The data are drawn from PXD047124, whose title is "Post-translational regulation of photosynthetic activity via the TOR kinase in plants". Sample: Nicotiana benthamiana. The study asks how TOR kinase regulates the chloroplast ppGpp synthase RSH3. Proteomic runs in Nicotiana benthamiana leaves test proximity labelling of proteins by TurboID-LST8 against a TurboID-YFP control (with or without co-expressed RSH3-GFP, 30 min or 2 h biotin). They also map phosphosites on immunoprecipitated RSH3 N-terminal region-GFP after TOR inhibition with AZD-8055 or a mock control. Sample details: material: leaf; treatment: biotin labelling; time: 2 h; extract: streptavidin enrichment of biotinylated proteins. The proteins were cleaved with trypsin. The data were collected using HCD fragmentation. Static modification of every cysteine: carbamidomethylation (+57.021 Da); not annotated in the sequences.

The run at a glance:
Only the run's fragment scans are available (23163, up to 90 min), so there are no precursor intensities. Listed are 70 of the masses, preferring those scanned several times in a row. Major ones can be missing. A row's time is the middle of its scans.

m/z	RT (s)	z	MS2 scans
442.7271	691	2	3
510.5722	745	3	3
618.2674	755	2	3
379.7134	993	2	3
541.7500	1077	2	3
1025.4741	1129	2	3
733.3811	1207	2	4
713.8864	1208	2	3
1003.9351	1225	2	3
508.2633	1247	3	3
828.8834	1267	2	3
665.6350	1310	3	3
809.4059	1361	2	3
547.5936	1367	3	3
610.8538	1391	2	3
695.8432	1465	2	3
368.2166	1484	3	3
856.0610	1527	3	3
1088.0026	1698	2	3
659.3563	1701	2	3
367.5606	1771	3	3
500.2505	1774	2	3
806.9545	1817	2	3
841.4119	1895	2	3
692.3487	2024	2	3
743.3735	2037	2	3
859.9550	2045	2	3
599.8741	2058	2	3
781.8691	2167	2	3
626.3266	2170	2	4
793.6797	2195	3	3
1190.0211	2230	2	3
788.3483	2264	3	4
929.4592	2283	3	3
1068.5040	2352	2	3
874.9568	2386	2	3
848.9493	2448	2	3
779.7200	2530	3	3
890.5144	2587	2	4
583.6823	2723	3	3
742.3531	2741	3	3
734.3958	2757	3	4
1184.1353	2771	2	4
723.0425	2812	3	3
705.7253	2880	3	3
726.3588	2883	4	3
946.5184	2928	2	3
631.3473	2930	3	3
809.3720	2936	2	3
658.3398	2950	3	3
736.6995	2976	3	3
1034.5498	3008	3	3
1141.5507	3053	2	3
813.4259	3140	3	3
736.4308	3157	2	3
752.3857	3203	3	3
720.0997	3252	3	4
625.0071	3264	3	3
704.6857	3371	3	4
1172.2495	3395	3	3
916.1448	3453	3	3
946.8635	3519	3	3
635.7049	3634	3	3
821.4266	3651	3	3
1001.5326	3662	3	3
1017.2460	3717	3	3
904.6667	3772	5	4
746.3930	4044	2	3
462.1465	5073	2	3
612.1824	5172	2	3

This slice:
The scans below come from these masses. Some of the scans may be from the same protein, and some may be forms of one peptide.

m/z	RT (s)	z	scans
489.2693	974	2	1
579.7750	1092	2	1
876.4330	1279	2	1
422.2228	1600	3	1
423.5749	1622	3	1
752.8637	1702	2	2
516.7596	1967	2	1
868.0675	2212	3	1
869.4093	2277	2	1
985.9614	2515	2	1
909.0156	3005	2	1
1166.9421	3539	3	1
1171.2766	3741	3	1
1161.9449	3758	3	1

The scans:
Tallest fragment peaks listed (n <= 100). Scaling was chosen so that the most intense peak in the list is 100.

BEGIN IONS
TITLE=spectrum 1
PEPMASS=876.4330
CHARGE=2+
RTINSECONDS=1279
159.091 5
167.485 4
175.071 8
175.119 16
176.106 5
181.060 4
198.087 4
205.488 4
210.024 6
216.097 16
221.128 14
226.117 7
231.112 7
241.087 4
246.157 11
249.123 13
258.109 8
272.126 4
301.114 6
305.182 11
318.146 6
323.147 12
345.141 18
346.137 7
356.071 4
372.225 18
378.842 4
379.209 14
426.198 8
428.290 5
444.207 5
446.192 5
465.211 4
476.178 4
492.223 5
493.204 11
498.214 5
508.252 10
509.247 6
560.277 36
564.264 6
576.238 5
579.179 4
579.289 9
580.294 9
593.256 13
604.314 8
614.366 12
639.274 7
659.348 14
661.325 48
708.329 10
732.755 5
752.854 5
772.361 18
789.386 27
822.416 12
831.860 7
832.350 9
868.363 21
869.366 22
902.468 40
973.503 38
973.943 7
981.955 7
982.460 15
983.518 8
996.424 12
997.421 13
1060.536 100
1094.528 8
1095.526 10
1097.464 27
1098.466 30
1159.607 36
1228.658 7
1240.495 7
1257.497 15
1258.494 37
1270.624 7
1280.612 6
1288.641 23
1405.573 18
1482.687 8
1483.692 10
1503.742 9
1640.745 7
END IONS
First choice: FTSQEVSALQGGGNASAK
ID confidence: 0.99
Protein: Probable ADP-ribosylation factor GTPase-activating protein AGD14 isoform X1 (LOC104226009, A0A1U7WNF1, Nicotiana sylvestris)
Annotated peaks:
1060.54	y12
661.33	y8
902.47	y10
973.50	y11
1159.61	y13
789.39	y9
1288.64	y14
772.36	y9-NH3
345.14	internal SQE
221.13	a2
249.12	b2
593.26	b5
305.18	y3
1503.74	y16
1270.62	y14-H2O
231.11	b2-H2O
318.15	b3-H2O
444.21	internal SQEV

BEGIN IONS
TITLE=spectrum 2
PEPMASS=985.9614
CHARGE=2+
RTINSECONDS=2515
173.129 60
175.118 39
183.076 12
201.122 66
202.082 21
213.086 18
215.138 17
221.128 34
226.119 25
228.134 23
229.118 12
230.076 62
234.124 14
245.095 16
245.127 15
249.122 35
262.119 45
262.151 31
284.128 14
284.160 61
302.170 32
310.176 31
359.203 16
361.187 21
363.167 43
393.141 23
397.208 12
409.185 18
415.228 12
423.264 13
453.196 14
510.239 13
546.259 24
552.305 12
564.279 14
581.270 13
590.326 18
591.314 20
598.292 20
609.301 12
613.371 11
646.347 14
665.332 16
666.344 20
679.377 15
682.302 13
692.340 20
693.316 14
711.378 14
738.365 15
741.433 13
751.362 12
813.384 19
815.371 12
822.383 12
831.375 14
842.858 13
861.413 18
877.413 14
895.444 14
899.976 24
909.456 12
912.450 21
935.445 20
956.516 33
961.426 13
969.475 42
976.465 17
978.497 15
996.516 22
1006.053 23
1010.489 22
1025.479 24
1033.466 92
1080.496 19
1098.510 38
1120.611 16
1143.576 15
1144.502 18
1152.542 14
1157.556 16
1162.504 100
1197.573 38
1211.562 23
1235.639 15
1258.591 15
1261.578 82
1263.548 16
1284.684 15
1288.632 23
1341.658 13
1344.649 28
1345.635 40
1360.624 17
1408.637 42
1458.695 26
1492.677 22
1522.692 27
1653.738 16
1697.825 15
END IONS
First choice: SITFNFVEGYM[Oxidation]NELYK
ID confidence: 0.99
Protein: MLP-like protein 43 (A0A5B9Y6Q5, Nicotiana benthamiana)
Annotated peaks:
1162.50	y9
1033.47	y8
1261.58	y10
201.12	b2
284.16	b3-H2O
173.13	a2
363.17	internal TFN
1408.64	y11
1197.57	y10-CH4SO
1098.51	y9-CH4SO
302.17	b3
310.18	y2
1344.65	y11-CH4SO
1522.69	y12
1458.70	y12-CH4SO
546.26	b5-NH3
912.45	y7-CH4SO
361.19	internal NFV
666.34	y5
692.34	b6-H2O
813.38	y6
1144.50	y9-H2O
409.19	internal FNF
693.32	b6-NH3
423.26	y3
552.31	y4

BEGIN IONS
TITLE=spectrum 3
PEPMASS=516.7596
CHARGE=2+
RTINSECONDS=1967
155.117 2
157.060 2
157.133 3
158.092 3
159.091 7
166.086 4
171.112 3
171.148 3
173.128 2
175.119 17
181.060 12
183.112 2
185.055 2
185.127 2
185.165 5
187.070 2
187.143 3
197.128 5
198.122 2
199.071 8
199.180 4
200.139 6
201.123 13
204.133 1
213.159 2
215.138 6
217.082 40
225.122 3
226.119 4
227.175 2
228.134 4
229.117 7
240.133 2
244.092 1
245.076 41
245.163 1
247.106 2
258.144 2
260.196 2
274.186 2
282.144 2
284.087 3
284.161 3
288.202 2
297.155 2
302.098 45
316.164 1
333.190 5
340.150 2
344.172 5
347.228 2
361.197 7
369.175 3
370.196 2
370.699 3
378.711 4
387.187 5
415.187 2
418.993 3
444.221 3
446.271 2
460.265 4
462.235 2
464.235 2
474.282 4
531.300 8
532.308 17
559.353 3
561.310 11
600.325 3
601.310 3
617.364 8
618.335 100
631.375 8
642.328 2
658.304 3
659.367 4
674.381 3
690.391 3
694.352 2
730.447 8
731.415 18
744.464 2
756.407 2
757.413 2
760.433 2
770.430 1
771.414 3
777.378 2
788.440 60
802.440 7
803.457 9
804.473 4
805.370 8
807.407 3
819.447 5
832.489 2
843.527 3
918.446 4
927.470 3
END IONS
First choice: DEGLGSLWR
ID confidence: 0.75
Annotated peaks:
618.34	y5
788.44	y7
302.10	b3
245.08	b2
217.08	a2
731.42	y6
175.12	y1
201.12	internal SL
561.31	y4
159.09	W immonium
361.20	y2
344.17	y2-NH3
387.19	a4
228.13	internal GLG
474.28	y3
284.09	b3-H2O
600.33	y5-H2O
444.22	internal GSLW
601.31	y5-NH3
771.41	y7-NH3
158.09	y1-NH3
171.11	internal GL
183.11	internal SL-H2O
240.13	internal LGS-H2O
258.14	internal LGS
187.07	internal EG
173.13	internal SL-CO
415.19	b4
770.43	y7-H2O

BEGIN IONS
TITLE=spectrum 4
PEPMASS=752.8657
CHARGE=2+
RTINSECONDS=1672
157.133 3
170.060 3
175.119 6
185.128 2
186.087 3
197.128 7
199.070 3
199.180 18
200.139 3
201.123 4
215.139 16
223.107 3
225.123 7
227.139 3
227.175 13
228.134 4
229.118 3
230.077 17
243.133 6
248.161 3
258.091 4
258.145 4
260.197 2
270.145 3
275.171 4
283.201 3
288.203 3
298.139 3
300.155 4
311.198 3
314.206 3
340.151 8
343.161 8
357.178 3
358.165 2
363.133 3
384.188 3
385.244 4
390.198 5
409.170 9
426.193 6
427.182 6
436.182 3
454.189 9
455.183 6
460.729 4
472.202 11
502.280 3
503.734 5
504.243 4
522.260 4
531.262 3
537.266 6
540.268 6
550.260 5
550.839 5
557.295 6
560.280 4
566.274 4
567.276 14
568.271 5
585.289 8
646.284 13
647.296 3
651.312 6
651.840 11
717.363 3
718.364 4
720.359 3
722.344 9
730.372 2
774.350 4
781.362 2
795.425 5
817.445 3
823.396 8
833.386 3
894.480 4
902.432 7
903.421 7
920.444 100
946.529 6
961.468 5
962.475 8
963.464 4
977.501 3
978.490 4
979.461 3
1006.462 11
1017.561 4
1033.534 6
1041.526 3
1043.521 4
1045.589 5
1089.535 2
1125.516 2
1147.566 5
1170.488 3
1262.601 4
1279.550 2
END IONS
First choice: ELDNLPTANFDQK
ID confidence: 0.99
Protein: Chaperonin CPN60-2, mitochondrial-like (LOC104211120, A0A1U7V0A8, Nicotiana sylvestris)
Annotated peaks:
920.44	y8
230.08	internal DN
215.14	a2
567.28	b5-H2O
646.28	internal PTANFD
472.20	b4
454.19	b4-H2O
722.34	y6
585.29	b5
340.15	b3-H2O
343.16	internal LDN
823.40	y7
225.12	b2-H2O
903.42	y8-NH3
902.43	y8-H2O
243.13	b2
651.31	y5
557.30	a5
1033.53	y9
537.27	y4
455.18	b4-NH3
568.27	b5-NH3
1147.57	y10
390.20	y3
275.17	y2
460.73	y8^2+
228.13	internal NL
258.15	y2-NH3
1262.60	y11
201.12	internal LD-CO
186.09	internal AN
229.12	internal LD
200.14	internal NL-CO
384.19	internal PTAN
270.15	internal PTA
358.17	b3

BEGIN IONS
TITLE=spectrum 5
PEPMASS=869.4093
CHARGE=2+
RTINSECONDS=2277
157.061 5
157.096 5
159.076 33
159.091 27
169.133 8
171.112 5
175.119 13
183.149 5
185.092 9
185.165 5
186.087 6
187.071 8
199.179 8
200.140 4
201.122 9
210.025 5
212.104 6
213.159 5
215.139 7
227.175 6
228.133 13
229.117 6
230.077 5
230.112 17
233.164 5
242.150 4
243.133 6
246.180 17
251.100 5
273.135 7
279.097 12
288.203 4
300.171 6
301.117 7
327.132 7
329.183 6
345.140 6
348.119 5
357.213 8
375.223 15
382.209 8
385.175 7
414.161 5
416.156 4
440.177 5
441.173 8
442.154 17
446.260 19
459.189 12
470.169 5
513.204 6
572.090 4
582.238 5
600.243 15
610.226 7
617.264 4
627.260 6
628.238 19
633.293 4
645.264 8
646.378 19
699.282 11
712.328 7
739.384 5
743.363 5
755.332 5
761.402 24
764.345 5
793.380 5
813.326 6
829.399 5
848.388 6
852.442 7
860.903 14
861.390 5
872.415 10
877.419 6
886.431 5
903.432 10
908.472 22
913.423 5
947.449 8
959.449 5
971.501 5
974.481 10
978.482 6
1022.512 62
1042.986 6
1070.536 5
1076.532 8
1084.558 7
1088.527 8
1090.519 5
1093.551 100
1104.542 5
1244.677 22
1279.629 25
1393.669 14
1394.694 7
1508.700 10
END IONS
First choice: SAADNWANFDSLAEVK
ID confidence: 0.99
Protein: Probable ADP-ribosylation factor GTPase-activating protein AGD14 isoform X1 (LOC104226009, A0A1U7WNF1, Nicotiana sylvestris)
Annotated peaks:
1093.55	y10
1022.51	y9
159.08	b2
159.09	W immonium
1279.63	y11
761.40	y7
908.47	y8
646.38	y6
628.24	b6-NH3
446.26	y4
442.15	b5-NH3
246.18	y2
230.11	b3
375.22	y3
1393.67	y12
1508.70	y13
201.12	internal SL
357.21	y3-H2O
645.26	b6
441.17	b5-H2O
1076.53	y10-NH3
187.07	internal AD
327.13	b4-H2O
212.10	b3-H2O
345.14	b4
229.12	internal EV
186.09	internal AN
230.08	internal DN
617.26	a6
416.16	internal DNW

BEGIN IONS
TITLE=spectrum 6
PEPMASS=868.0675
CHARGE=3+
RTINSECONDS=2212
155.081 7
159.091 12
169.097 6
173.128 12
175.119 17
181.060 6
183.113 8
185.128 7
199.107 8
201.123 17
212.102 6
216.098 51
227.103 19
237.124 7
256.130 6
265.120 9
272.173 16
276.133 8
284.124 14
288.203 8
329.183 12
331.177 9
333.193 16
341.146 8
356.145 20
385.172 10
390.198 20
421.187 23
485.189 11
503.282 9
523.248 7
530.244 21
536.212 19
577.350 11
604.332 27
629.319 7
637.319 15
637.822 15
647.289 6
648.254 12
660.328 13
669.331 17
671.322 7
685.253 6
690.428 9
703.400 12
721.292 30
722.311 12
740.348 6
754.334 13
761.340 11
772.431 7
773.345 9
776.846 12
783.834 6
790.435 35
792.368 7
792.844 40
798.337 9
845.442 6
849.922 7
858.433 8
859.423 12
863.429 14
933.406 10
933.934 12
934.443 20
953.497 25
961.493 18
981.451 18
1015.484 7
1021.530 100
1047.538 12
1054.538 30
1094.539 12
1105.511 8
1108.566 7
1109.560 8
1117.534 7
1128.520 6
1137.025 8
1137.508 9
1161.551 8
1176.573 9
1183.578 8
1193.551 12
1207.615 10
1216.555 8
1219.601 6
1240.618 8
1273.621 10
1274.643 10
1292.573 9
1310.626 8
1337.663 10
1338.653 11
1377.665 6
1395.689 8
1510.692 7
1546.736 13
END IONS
First choice: ISMPEEEYLN[Deamidated]GPGETYSVTLNEK at M+1
ID confidence: 0.90
Protein: Plastocyanin (D2DMF5, Nicotiana benthamiana)
Annotated peaks:
790.44	y7
1054.54	y9
604.33	y5
953.50	y8
356.15	internal PEE
390.20	y3
201.12	b2
669.33	y12^2+
284.12	internal PGE
660.33	y12-H2O^2+
648.25	internal PEEEY
703.40	y6
173.13	a2
329.18	internal TLN
761.34	internal PEEEYL
485.19	internal PEEE
385.17	internal PGET
1337.66	y12
503.28	y4
798.34	b7-H2O
1240.62	y11
1183.58	y10
341.15	internal GPGE
183.11	b2-H2O
772.43	y7-H2O
212.10	internal GPG
1377.67	y13-NH3

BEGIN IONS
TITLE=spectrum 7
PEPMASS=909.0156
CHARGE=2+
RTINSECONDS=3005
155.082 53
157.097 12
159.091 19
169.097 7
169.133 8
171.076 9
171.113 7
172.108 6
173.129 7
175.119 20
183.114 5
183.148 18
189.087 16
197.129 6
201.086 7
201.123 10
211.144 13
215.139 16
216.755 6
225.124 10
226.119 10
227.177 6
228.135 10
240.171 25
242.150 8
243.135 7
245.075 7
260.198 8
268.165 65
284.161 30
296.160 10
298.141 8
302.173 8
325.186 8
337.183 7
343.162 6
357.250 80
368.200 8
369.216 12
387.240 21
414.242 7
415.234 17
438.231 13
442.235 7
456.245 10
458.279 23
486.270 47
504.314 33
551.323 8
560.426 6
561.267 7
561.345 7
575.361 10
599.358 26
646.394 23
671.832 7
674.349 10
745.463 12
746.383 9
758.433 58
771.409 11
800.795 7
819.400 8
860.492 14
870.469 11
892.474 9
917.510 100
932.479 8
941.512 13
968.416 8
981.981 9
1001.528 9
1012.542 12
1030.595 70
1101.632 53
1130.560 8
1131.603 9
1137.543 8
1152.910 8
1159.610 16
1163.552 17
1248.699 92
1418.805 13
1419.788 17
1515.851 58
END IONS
First choice: TSIPGIFAIGDVAAFPLK
ID confidence: 0.99
Protein: monodehydroascorbate reductase (NADH) (LOC104223412, A0A1U7W3H4, Nicotiana sylvestris)
Annotated peaks:
917.51	y9
1248.70	y12
357.25	y3
1030.60	y10
268.17	internal IPG
758.43	y15^2+
1515.85	y15
1101.63	y11
155.08	internal PG
486.27	internal PGIFA
504.31	y4
284.16	b3-H2O
599.36	internal PGIFAI
646.39	y6
183.15	internal IP-CO
415.23	internal PGIF
189.09	b2
860.49	y8
211.14	internal IP
1418.81	y14
438.23	b5-H2O
745.46	y7
456.25	b5
575.36	y5
201.12	internal SI
171.08	b2-H2O
551.32	y11^2+
242.15	internal AIG
302.17	b3
260.20	y2
171.11	internal GI
173.13	internal SI-CO
343.16	internal GDVA
183.11	internal SI-H2O

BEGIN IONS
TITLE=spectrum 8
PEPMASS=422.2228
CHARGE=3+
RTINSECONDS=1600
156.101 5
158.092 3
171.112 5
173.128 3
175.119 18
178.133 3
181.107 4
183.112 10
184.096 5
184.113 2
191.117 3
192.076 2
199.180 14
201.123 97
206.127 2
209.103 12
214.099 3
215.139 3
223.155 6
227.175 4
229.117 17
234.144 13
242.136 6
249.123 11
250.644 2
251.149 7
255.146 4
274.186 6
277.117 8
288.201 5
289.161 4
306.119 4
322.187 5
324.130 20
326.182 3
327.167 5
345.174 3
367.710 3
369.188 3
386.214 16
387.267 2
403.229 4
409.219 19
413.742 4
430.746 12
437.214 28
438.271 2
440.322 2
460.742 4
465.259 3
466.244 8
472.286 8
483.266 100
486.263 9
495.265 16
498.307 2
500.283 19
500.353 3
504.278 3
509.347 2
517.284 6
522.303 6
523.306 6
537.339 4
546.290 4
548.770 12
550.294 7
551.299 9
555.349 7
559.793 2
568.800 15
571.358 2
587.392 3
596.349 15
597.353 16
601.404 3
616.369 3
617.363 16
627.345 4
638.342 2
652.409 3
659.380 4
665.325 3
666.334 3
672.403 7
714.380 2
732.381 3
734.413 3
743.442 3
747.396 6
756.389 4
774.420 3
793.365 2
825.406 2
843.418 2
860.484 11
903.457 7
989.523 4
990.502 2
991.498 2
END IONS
First choice: GAFELIRDESK
ID confidence: 0.90
Protein: Probable quinone oxidoreductase isoform X1 (LOC104222915, A0A1U7WD16, Nicotiana sylvestris)
Annotated peaks:
495.27	y8^2+
568.80	y9^2+
234.14	y2
430.75	y7^2+
860.48	y7
486.26	y8-H2O^2+
747.40	y6
989.52	y8
345.17	y3-H2O
559.79	y9-H2O^2+
Probable co-eluting peptide: DLLDAHIPPGGR (3+), giving y1 175.12, b2 229.12, y3 289.16, y4 386.21, y5 483.27, y6 596.35, b6 665.33

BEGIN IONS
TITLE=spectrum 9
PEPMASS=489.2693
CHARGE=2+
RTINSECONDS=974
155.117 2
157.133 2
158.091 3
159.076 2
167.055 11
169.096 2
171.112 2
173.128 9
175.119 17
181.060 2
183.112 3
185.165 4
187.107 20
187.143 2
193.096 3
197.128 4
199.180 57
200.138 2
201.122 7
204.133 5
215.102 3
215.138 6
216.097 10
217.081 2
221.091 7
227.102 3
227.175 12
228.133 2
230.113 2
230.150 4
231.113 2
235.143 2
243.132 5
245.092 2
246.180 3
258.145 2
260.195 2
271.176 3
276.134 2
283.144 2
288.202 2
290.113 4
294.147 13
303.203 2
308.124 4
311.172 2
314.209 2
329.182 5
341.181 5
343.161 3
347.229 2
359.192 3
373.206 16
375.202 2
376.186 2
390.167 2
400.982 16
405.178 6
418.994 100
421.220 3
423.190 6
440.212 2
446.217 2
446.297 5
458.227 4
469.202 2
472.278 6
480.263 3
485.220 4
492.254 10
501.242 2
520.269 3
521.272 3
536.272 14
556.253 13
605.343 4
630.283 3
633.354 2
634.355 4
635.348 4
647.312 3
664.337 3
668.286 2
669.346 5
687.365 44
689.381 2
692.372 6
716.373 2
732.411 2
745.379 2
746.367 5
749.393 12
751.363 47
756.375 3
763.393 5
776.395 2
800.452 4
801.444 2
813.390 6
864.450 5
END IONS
First choice: LISQIEM[Oxidation]K
ID confidence: 0.99
Protein: MLP-like protein 43 (A0A5B9Y6Q5, Nicotiana benthamiana)
Annotated peaks:
199.18	a2
751.36	y6
687.37	y6-CH4SO
536.27	y4
294.15	y2
227.18	b2
472.28	y4-CH4SO
405.18	y3-H2O
423.19	y3
864.45	y7
329.18	internal ISQ
800.45	y7-CH4SO
230.15	y2-CH4SO
480.26	precursor-H2O^2+
359.19	y3-CH4SO
664.34	y5
647.31	y5-NH3
311.17	internal ISQ-H2O
314.21	b3
390.17	internal IEM[Oxidation]
376.19	y6^2+

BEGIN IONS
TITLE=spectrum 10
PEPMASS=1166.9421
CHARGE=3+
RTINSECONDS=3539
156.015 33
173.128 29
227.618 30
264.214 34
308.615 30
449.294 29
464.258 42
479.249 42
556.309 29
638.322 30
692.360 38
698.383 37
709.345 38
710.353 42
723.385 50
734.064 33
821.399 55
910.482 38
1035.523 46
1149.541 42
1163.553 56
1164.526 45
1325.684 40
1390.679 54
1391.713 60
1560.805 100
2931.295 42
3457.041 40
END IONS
First choice: ANLQDLAALTGGQVITEELGLNLENVELDM[Oxidation]LGK at M+1
ID confidence: 0.60
Protein: Chaperonin CPN60-2, mitochondrial-like (LOC104211120, A0A1U7V0A8, Nicotiana sylvestris), if the peptide is right
Annotated peaks:
1560.81	y14
1163.55	y10
821.40	y7
1390.68	y12
710.35	b7-NH3 M+1
464.26	y4
692.36	y6
910.48	b9
709.35	b7-NH3
638.32	b6-NH3

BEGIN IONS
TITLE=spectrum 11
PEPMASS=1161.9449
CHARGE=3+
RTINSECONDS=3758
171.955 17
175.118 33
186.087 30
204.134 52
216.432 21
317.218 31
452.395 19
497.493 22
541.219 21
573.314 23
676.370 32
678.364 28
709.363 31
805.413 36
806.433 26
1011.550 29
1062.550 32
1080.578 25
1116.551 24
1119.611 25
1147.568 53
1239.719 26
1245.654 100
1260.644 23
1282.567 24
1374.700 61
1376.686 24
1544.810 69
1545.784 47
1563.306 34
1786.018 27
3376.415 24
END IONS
First choice: ANLQDLAALTGGQVITEELGLNLENVELDMLGK at M+2
ID confidence: 0.90
Protein: Chaperonin CPN60-2, mitochondrial-like (LOC104211120, A0A1U7V0A8, Nicotiana sylvestris)
Annotated peaks:
1544.81	y14
1374.70	y12
1147.57	y10
204.13	y2
805.41	y7
676.37	y6
317.22	y3
709.36	b7-NH3
186.09	b2
1011.55	b10
1260.64	y11

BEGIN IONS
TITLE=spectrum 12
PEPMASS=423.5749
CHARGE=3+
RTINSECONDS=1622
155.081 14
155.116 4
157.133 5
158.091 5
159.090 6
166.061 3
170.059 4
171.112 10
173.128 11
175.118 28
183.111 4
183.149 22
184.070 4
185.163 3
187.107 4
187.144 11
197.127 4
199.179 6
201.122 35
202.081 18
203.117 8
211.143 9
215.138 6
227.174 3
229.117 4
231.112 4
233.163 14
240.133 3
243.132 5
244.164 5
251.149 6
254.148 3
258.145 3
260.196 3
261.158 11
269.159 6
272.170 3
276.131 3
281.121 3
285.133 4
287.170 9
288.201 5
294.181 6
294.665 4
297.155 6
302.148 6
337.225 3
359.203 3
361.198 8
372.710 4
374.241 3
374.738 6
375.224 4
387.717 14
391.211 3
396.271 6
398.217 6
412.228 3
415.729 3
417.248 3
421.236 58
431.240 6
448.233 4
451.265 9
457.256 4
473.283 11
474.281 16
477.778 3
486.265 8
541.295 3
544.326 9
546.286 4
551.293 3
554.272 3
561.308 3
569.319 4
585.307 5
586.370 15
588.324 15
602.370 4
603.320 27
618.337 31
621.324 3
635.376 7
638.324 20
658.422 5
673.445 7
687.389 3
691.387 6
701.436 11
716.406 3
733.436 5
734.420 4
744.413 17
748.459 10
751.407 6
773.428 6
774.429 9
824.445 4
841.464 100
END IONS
First choice: IGGSLPGVHYIR
ID confidence: 0.99
Protein: monodehydroascorbate reductase (NADH) (LOC104223412, A0A1U7W3H4, Nicotiana sylvestris)
Annotated peaks:
841.46	y7
421.24	y7^2+
175.12	y1
202.08	internal GGS
744.41	y6
588.32	y4
171.11	b2
451.27	y3
297.16	b4-H2O
288.20	y2
158.09	y1-NH3
184.07	internal GGS-H2O
824.45	y7-NH3
372.71	y6^2+
294.67	y4^2+
554.27	internal PGVHY
687.39	y5
258.15	internal GSL
254.15	internal PGV
240.13	internal GSL-H2O
477.78	y8^2+
541.30	y10-NH3^2+

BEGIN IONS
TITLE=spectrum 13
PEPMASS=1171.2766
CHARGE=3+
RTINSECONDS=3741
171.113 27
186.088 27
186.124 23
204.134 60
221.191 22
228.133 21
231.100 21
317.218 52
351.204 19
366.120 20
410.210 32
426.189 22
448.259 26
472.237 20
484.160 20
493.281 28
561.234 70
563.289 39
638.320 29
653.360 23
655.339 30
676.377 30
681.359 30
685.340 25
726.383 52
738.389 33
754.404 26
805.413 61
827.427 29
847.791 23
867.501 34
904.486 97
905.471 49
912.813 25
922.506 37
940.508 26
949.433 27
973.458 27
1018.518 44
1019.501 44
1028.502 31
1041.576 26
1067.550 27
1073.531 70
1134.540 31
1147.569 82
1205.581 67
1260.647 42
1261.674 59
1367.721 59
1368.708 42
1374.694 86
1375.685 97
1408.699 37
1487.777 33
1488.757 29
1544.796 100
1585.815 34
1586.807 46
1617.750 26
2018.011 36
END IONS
First choice: ANLQDLATLTGGQVITEELGLNLENVELDMLGK
ID confidence: 0.99
Protein: a variant or close relative of Chaperonin CPN60-2, mitochondrial-like (LOC104211120, A0A1U7V0A8, Nicotiana sylvestris)
Annotated peaks:
1544.80	y14
904.49	y8
1374.69	y12
1147.57	y10
805.41	y7
204.13	y2
726.38	b7
317.22	y3
1018.52	y9
1260.65	y11
563.29	y5
922.51	b9-H2O
1487.78	y13
410.21	b4-NH3
655.34	b6
676.38	y6
638.32	b6-NH3
827.43	b8
186.09	b2
171.11	internal LG
448.26	y4
940.51	b9
186.12	y2-H2O
228.13	internal NL

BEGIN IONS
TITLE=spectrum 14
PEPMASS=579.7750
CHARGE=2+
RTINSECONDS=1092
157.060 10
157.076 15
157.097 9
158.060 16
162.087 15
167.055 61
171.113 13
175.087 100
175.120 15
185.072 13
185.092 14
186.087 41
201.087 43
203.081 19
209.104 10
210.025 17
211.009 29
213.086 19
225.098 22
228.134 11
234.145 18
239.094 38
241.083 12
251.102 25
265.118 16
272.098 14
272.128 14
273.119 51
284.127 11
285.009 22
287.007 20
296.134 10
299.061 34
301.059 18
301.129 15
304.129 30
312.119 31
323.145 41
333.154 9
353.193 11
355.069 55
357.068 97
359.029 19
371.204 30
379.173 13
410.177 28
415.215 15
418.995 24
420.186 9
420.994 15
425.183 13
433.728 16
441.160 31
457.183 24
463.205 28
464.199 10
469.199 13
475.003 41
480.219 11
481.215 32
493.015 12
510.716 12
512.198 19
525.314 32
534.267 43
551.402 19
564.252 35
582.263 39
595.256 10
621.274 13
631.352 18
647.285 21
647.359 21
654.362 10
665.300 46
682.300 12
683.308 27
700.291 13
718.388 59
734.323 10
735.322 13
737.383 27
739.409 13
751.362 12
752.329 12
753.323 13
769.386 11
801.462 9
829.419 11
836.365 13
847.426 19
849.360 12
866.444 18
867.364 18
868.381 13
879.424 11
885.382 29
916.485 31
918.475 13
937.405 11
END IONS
First choice: EYPDEPPGVR
ID confidence: 0.75
Protein: Ubiquitin-conjugating enzyme E2 variant 1B-like (LOC104230185, A0A1U7WMQ0, Nicotiana sylvestris), if the peptide is right
Annotated peaks:
525.31	y5
885.38	b8
867.36	b8-H2O
866.44	y8
265.12	a2
433.73	y8^2+
175.12	y1
769.39	y7
654.36	y6

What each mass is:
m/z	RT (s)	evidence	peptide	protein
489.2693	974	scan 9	LISQIEM[Oxidation]K	MLP-like protein 43 (A0A5B9Y6Q5)
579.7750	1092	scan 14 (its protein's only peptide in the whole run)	EYPDEPPGVR (uncertain)	Ubiquitin-conjugating enzyme E2 variant 1B-like (A0A1U7WMQ0), if the peptide is right (rests on one peptide)
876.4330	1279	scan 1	FTSQEVSALQGGGNASAK	Probable ADP-ribosylation factor GTPase-activating protein AGD14 isoform X1 (A0A1U7WNF1)
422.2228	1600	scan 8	GAFELIRDESK	Probable quinone oxidoreductase isoform X1 (A0A1U7WD16)
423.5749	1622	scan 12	IGGSLPGVHYIR	monodehydroascorbate reductase (NADH) (A0A1U7W3H4)
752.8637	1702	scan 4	ELDNLPTANFDQK	Chaperonin CPN60-2, mitochondrial-like (A0A1U7V0A8)
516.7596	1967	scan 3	DEGLGSLWR (uncertain)	-
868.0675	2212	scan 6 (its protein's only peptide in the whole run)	ISMPEEEYLN[Deamidated]GPGETYSVTLNEK at M+1	Plastocyanin (D2DMF5) (rests on one peptide)
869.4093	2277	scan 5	SAADNWANFDSLAEVK	Probable ADP-ribosylation factor GTPase-activating protein AGD14 isoform X1 (A0A1U7WNF1)
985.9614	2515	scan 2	SITFNFVEGYM[Oxidation]NELYK	MLP-like protein 43 (A0A5B9Y6Q5)
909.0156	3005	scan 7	TSIPGIFAIGDVAAFPLK	monodehydroascorbate reductase (NADH) (A0A1U7W3H4)
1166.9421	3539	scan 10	ANLQDLAALTGGQVITEELGLNLENVELDM[Oxidation]LGK at M+1 (uncertain)	Chaperonin CPN60-2, mitochondrial-like (A0A1U7V0A8), if the peptide is right
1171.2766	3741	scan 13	ANLQDLATLTGGQVITEELGLNLENVELDMLGK	a variant or close relative of Chaperonin CPN60-2, mitochondrial-like (A0A1U7V0A8)
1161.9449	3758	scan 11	ANLQDLAALTGGQVITEELGLNLENVELDMLGK at M+2	Chaperonin CPN60-2, mitochondrial-like (A0A1U7V0A8)

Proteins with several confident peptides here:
- Scans 1 and 5: 2 peptides of Probable ADP-ribosylation factor GTPase-activating protein AGD14 isoform X1 (LOC104226009, A0A1U7WNF1, Nicotiana sylvestris). These scans cover residues 68-85 and 331-346 of its 694 residues.
- Scans 2 and 9: 2 peptides of MLP-like protein 43 (A0A5B9Y6Q5, Nicotiana benthamiana). These scans cover residues 7-14 and 81-96 of its 146 residues.
- Scans 4, 11 and 13: 3 peptides of Chaperonin CPN60-2, mitochondrial-like (LOC104211120, A0A1U7V0A8, Nicotiana sylvestris) or of its close relatives. Scan 10 may belong here too.
- Scans 7 and 12: 2 peptides of monodehydroascorbate reductase (NADH) (LOC104223412, A0A1U7W3H4, Nicotiana sylvestris). These scans cover residues 189-200 and 340-357 of its 490 residues.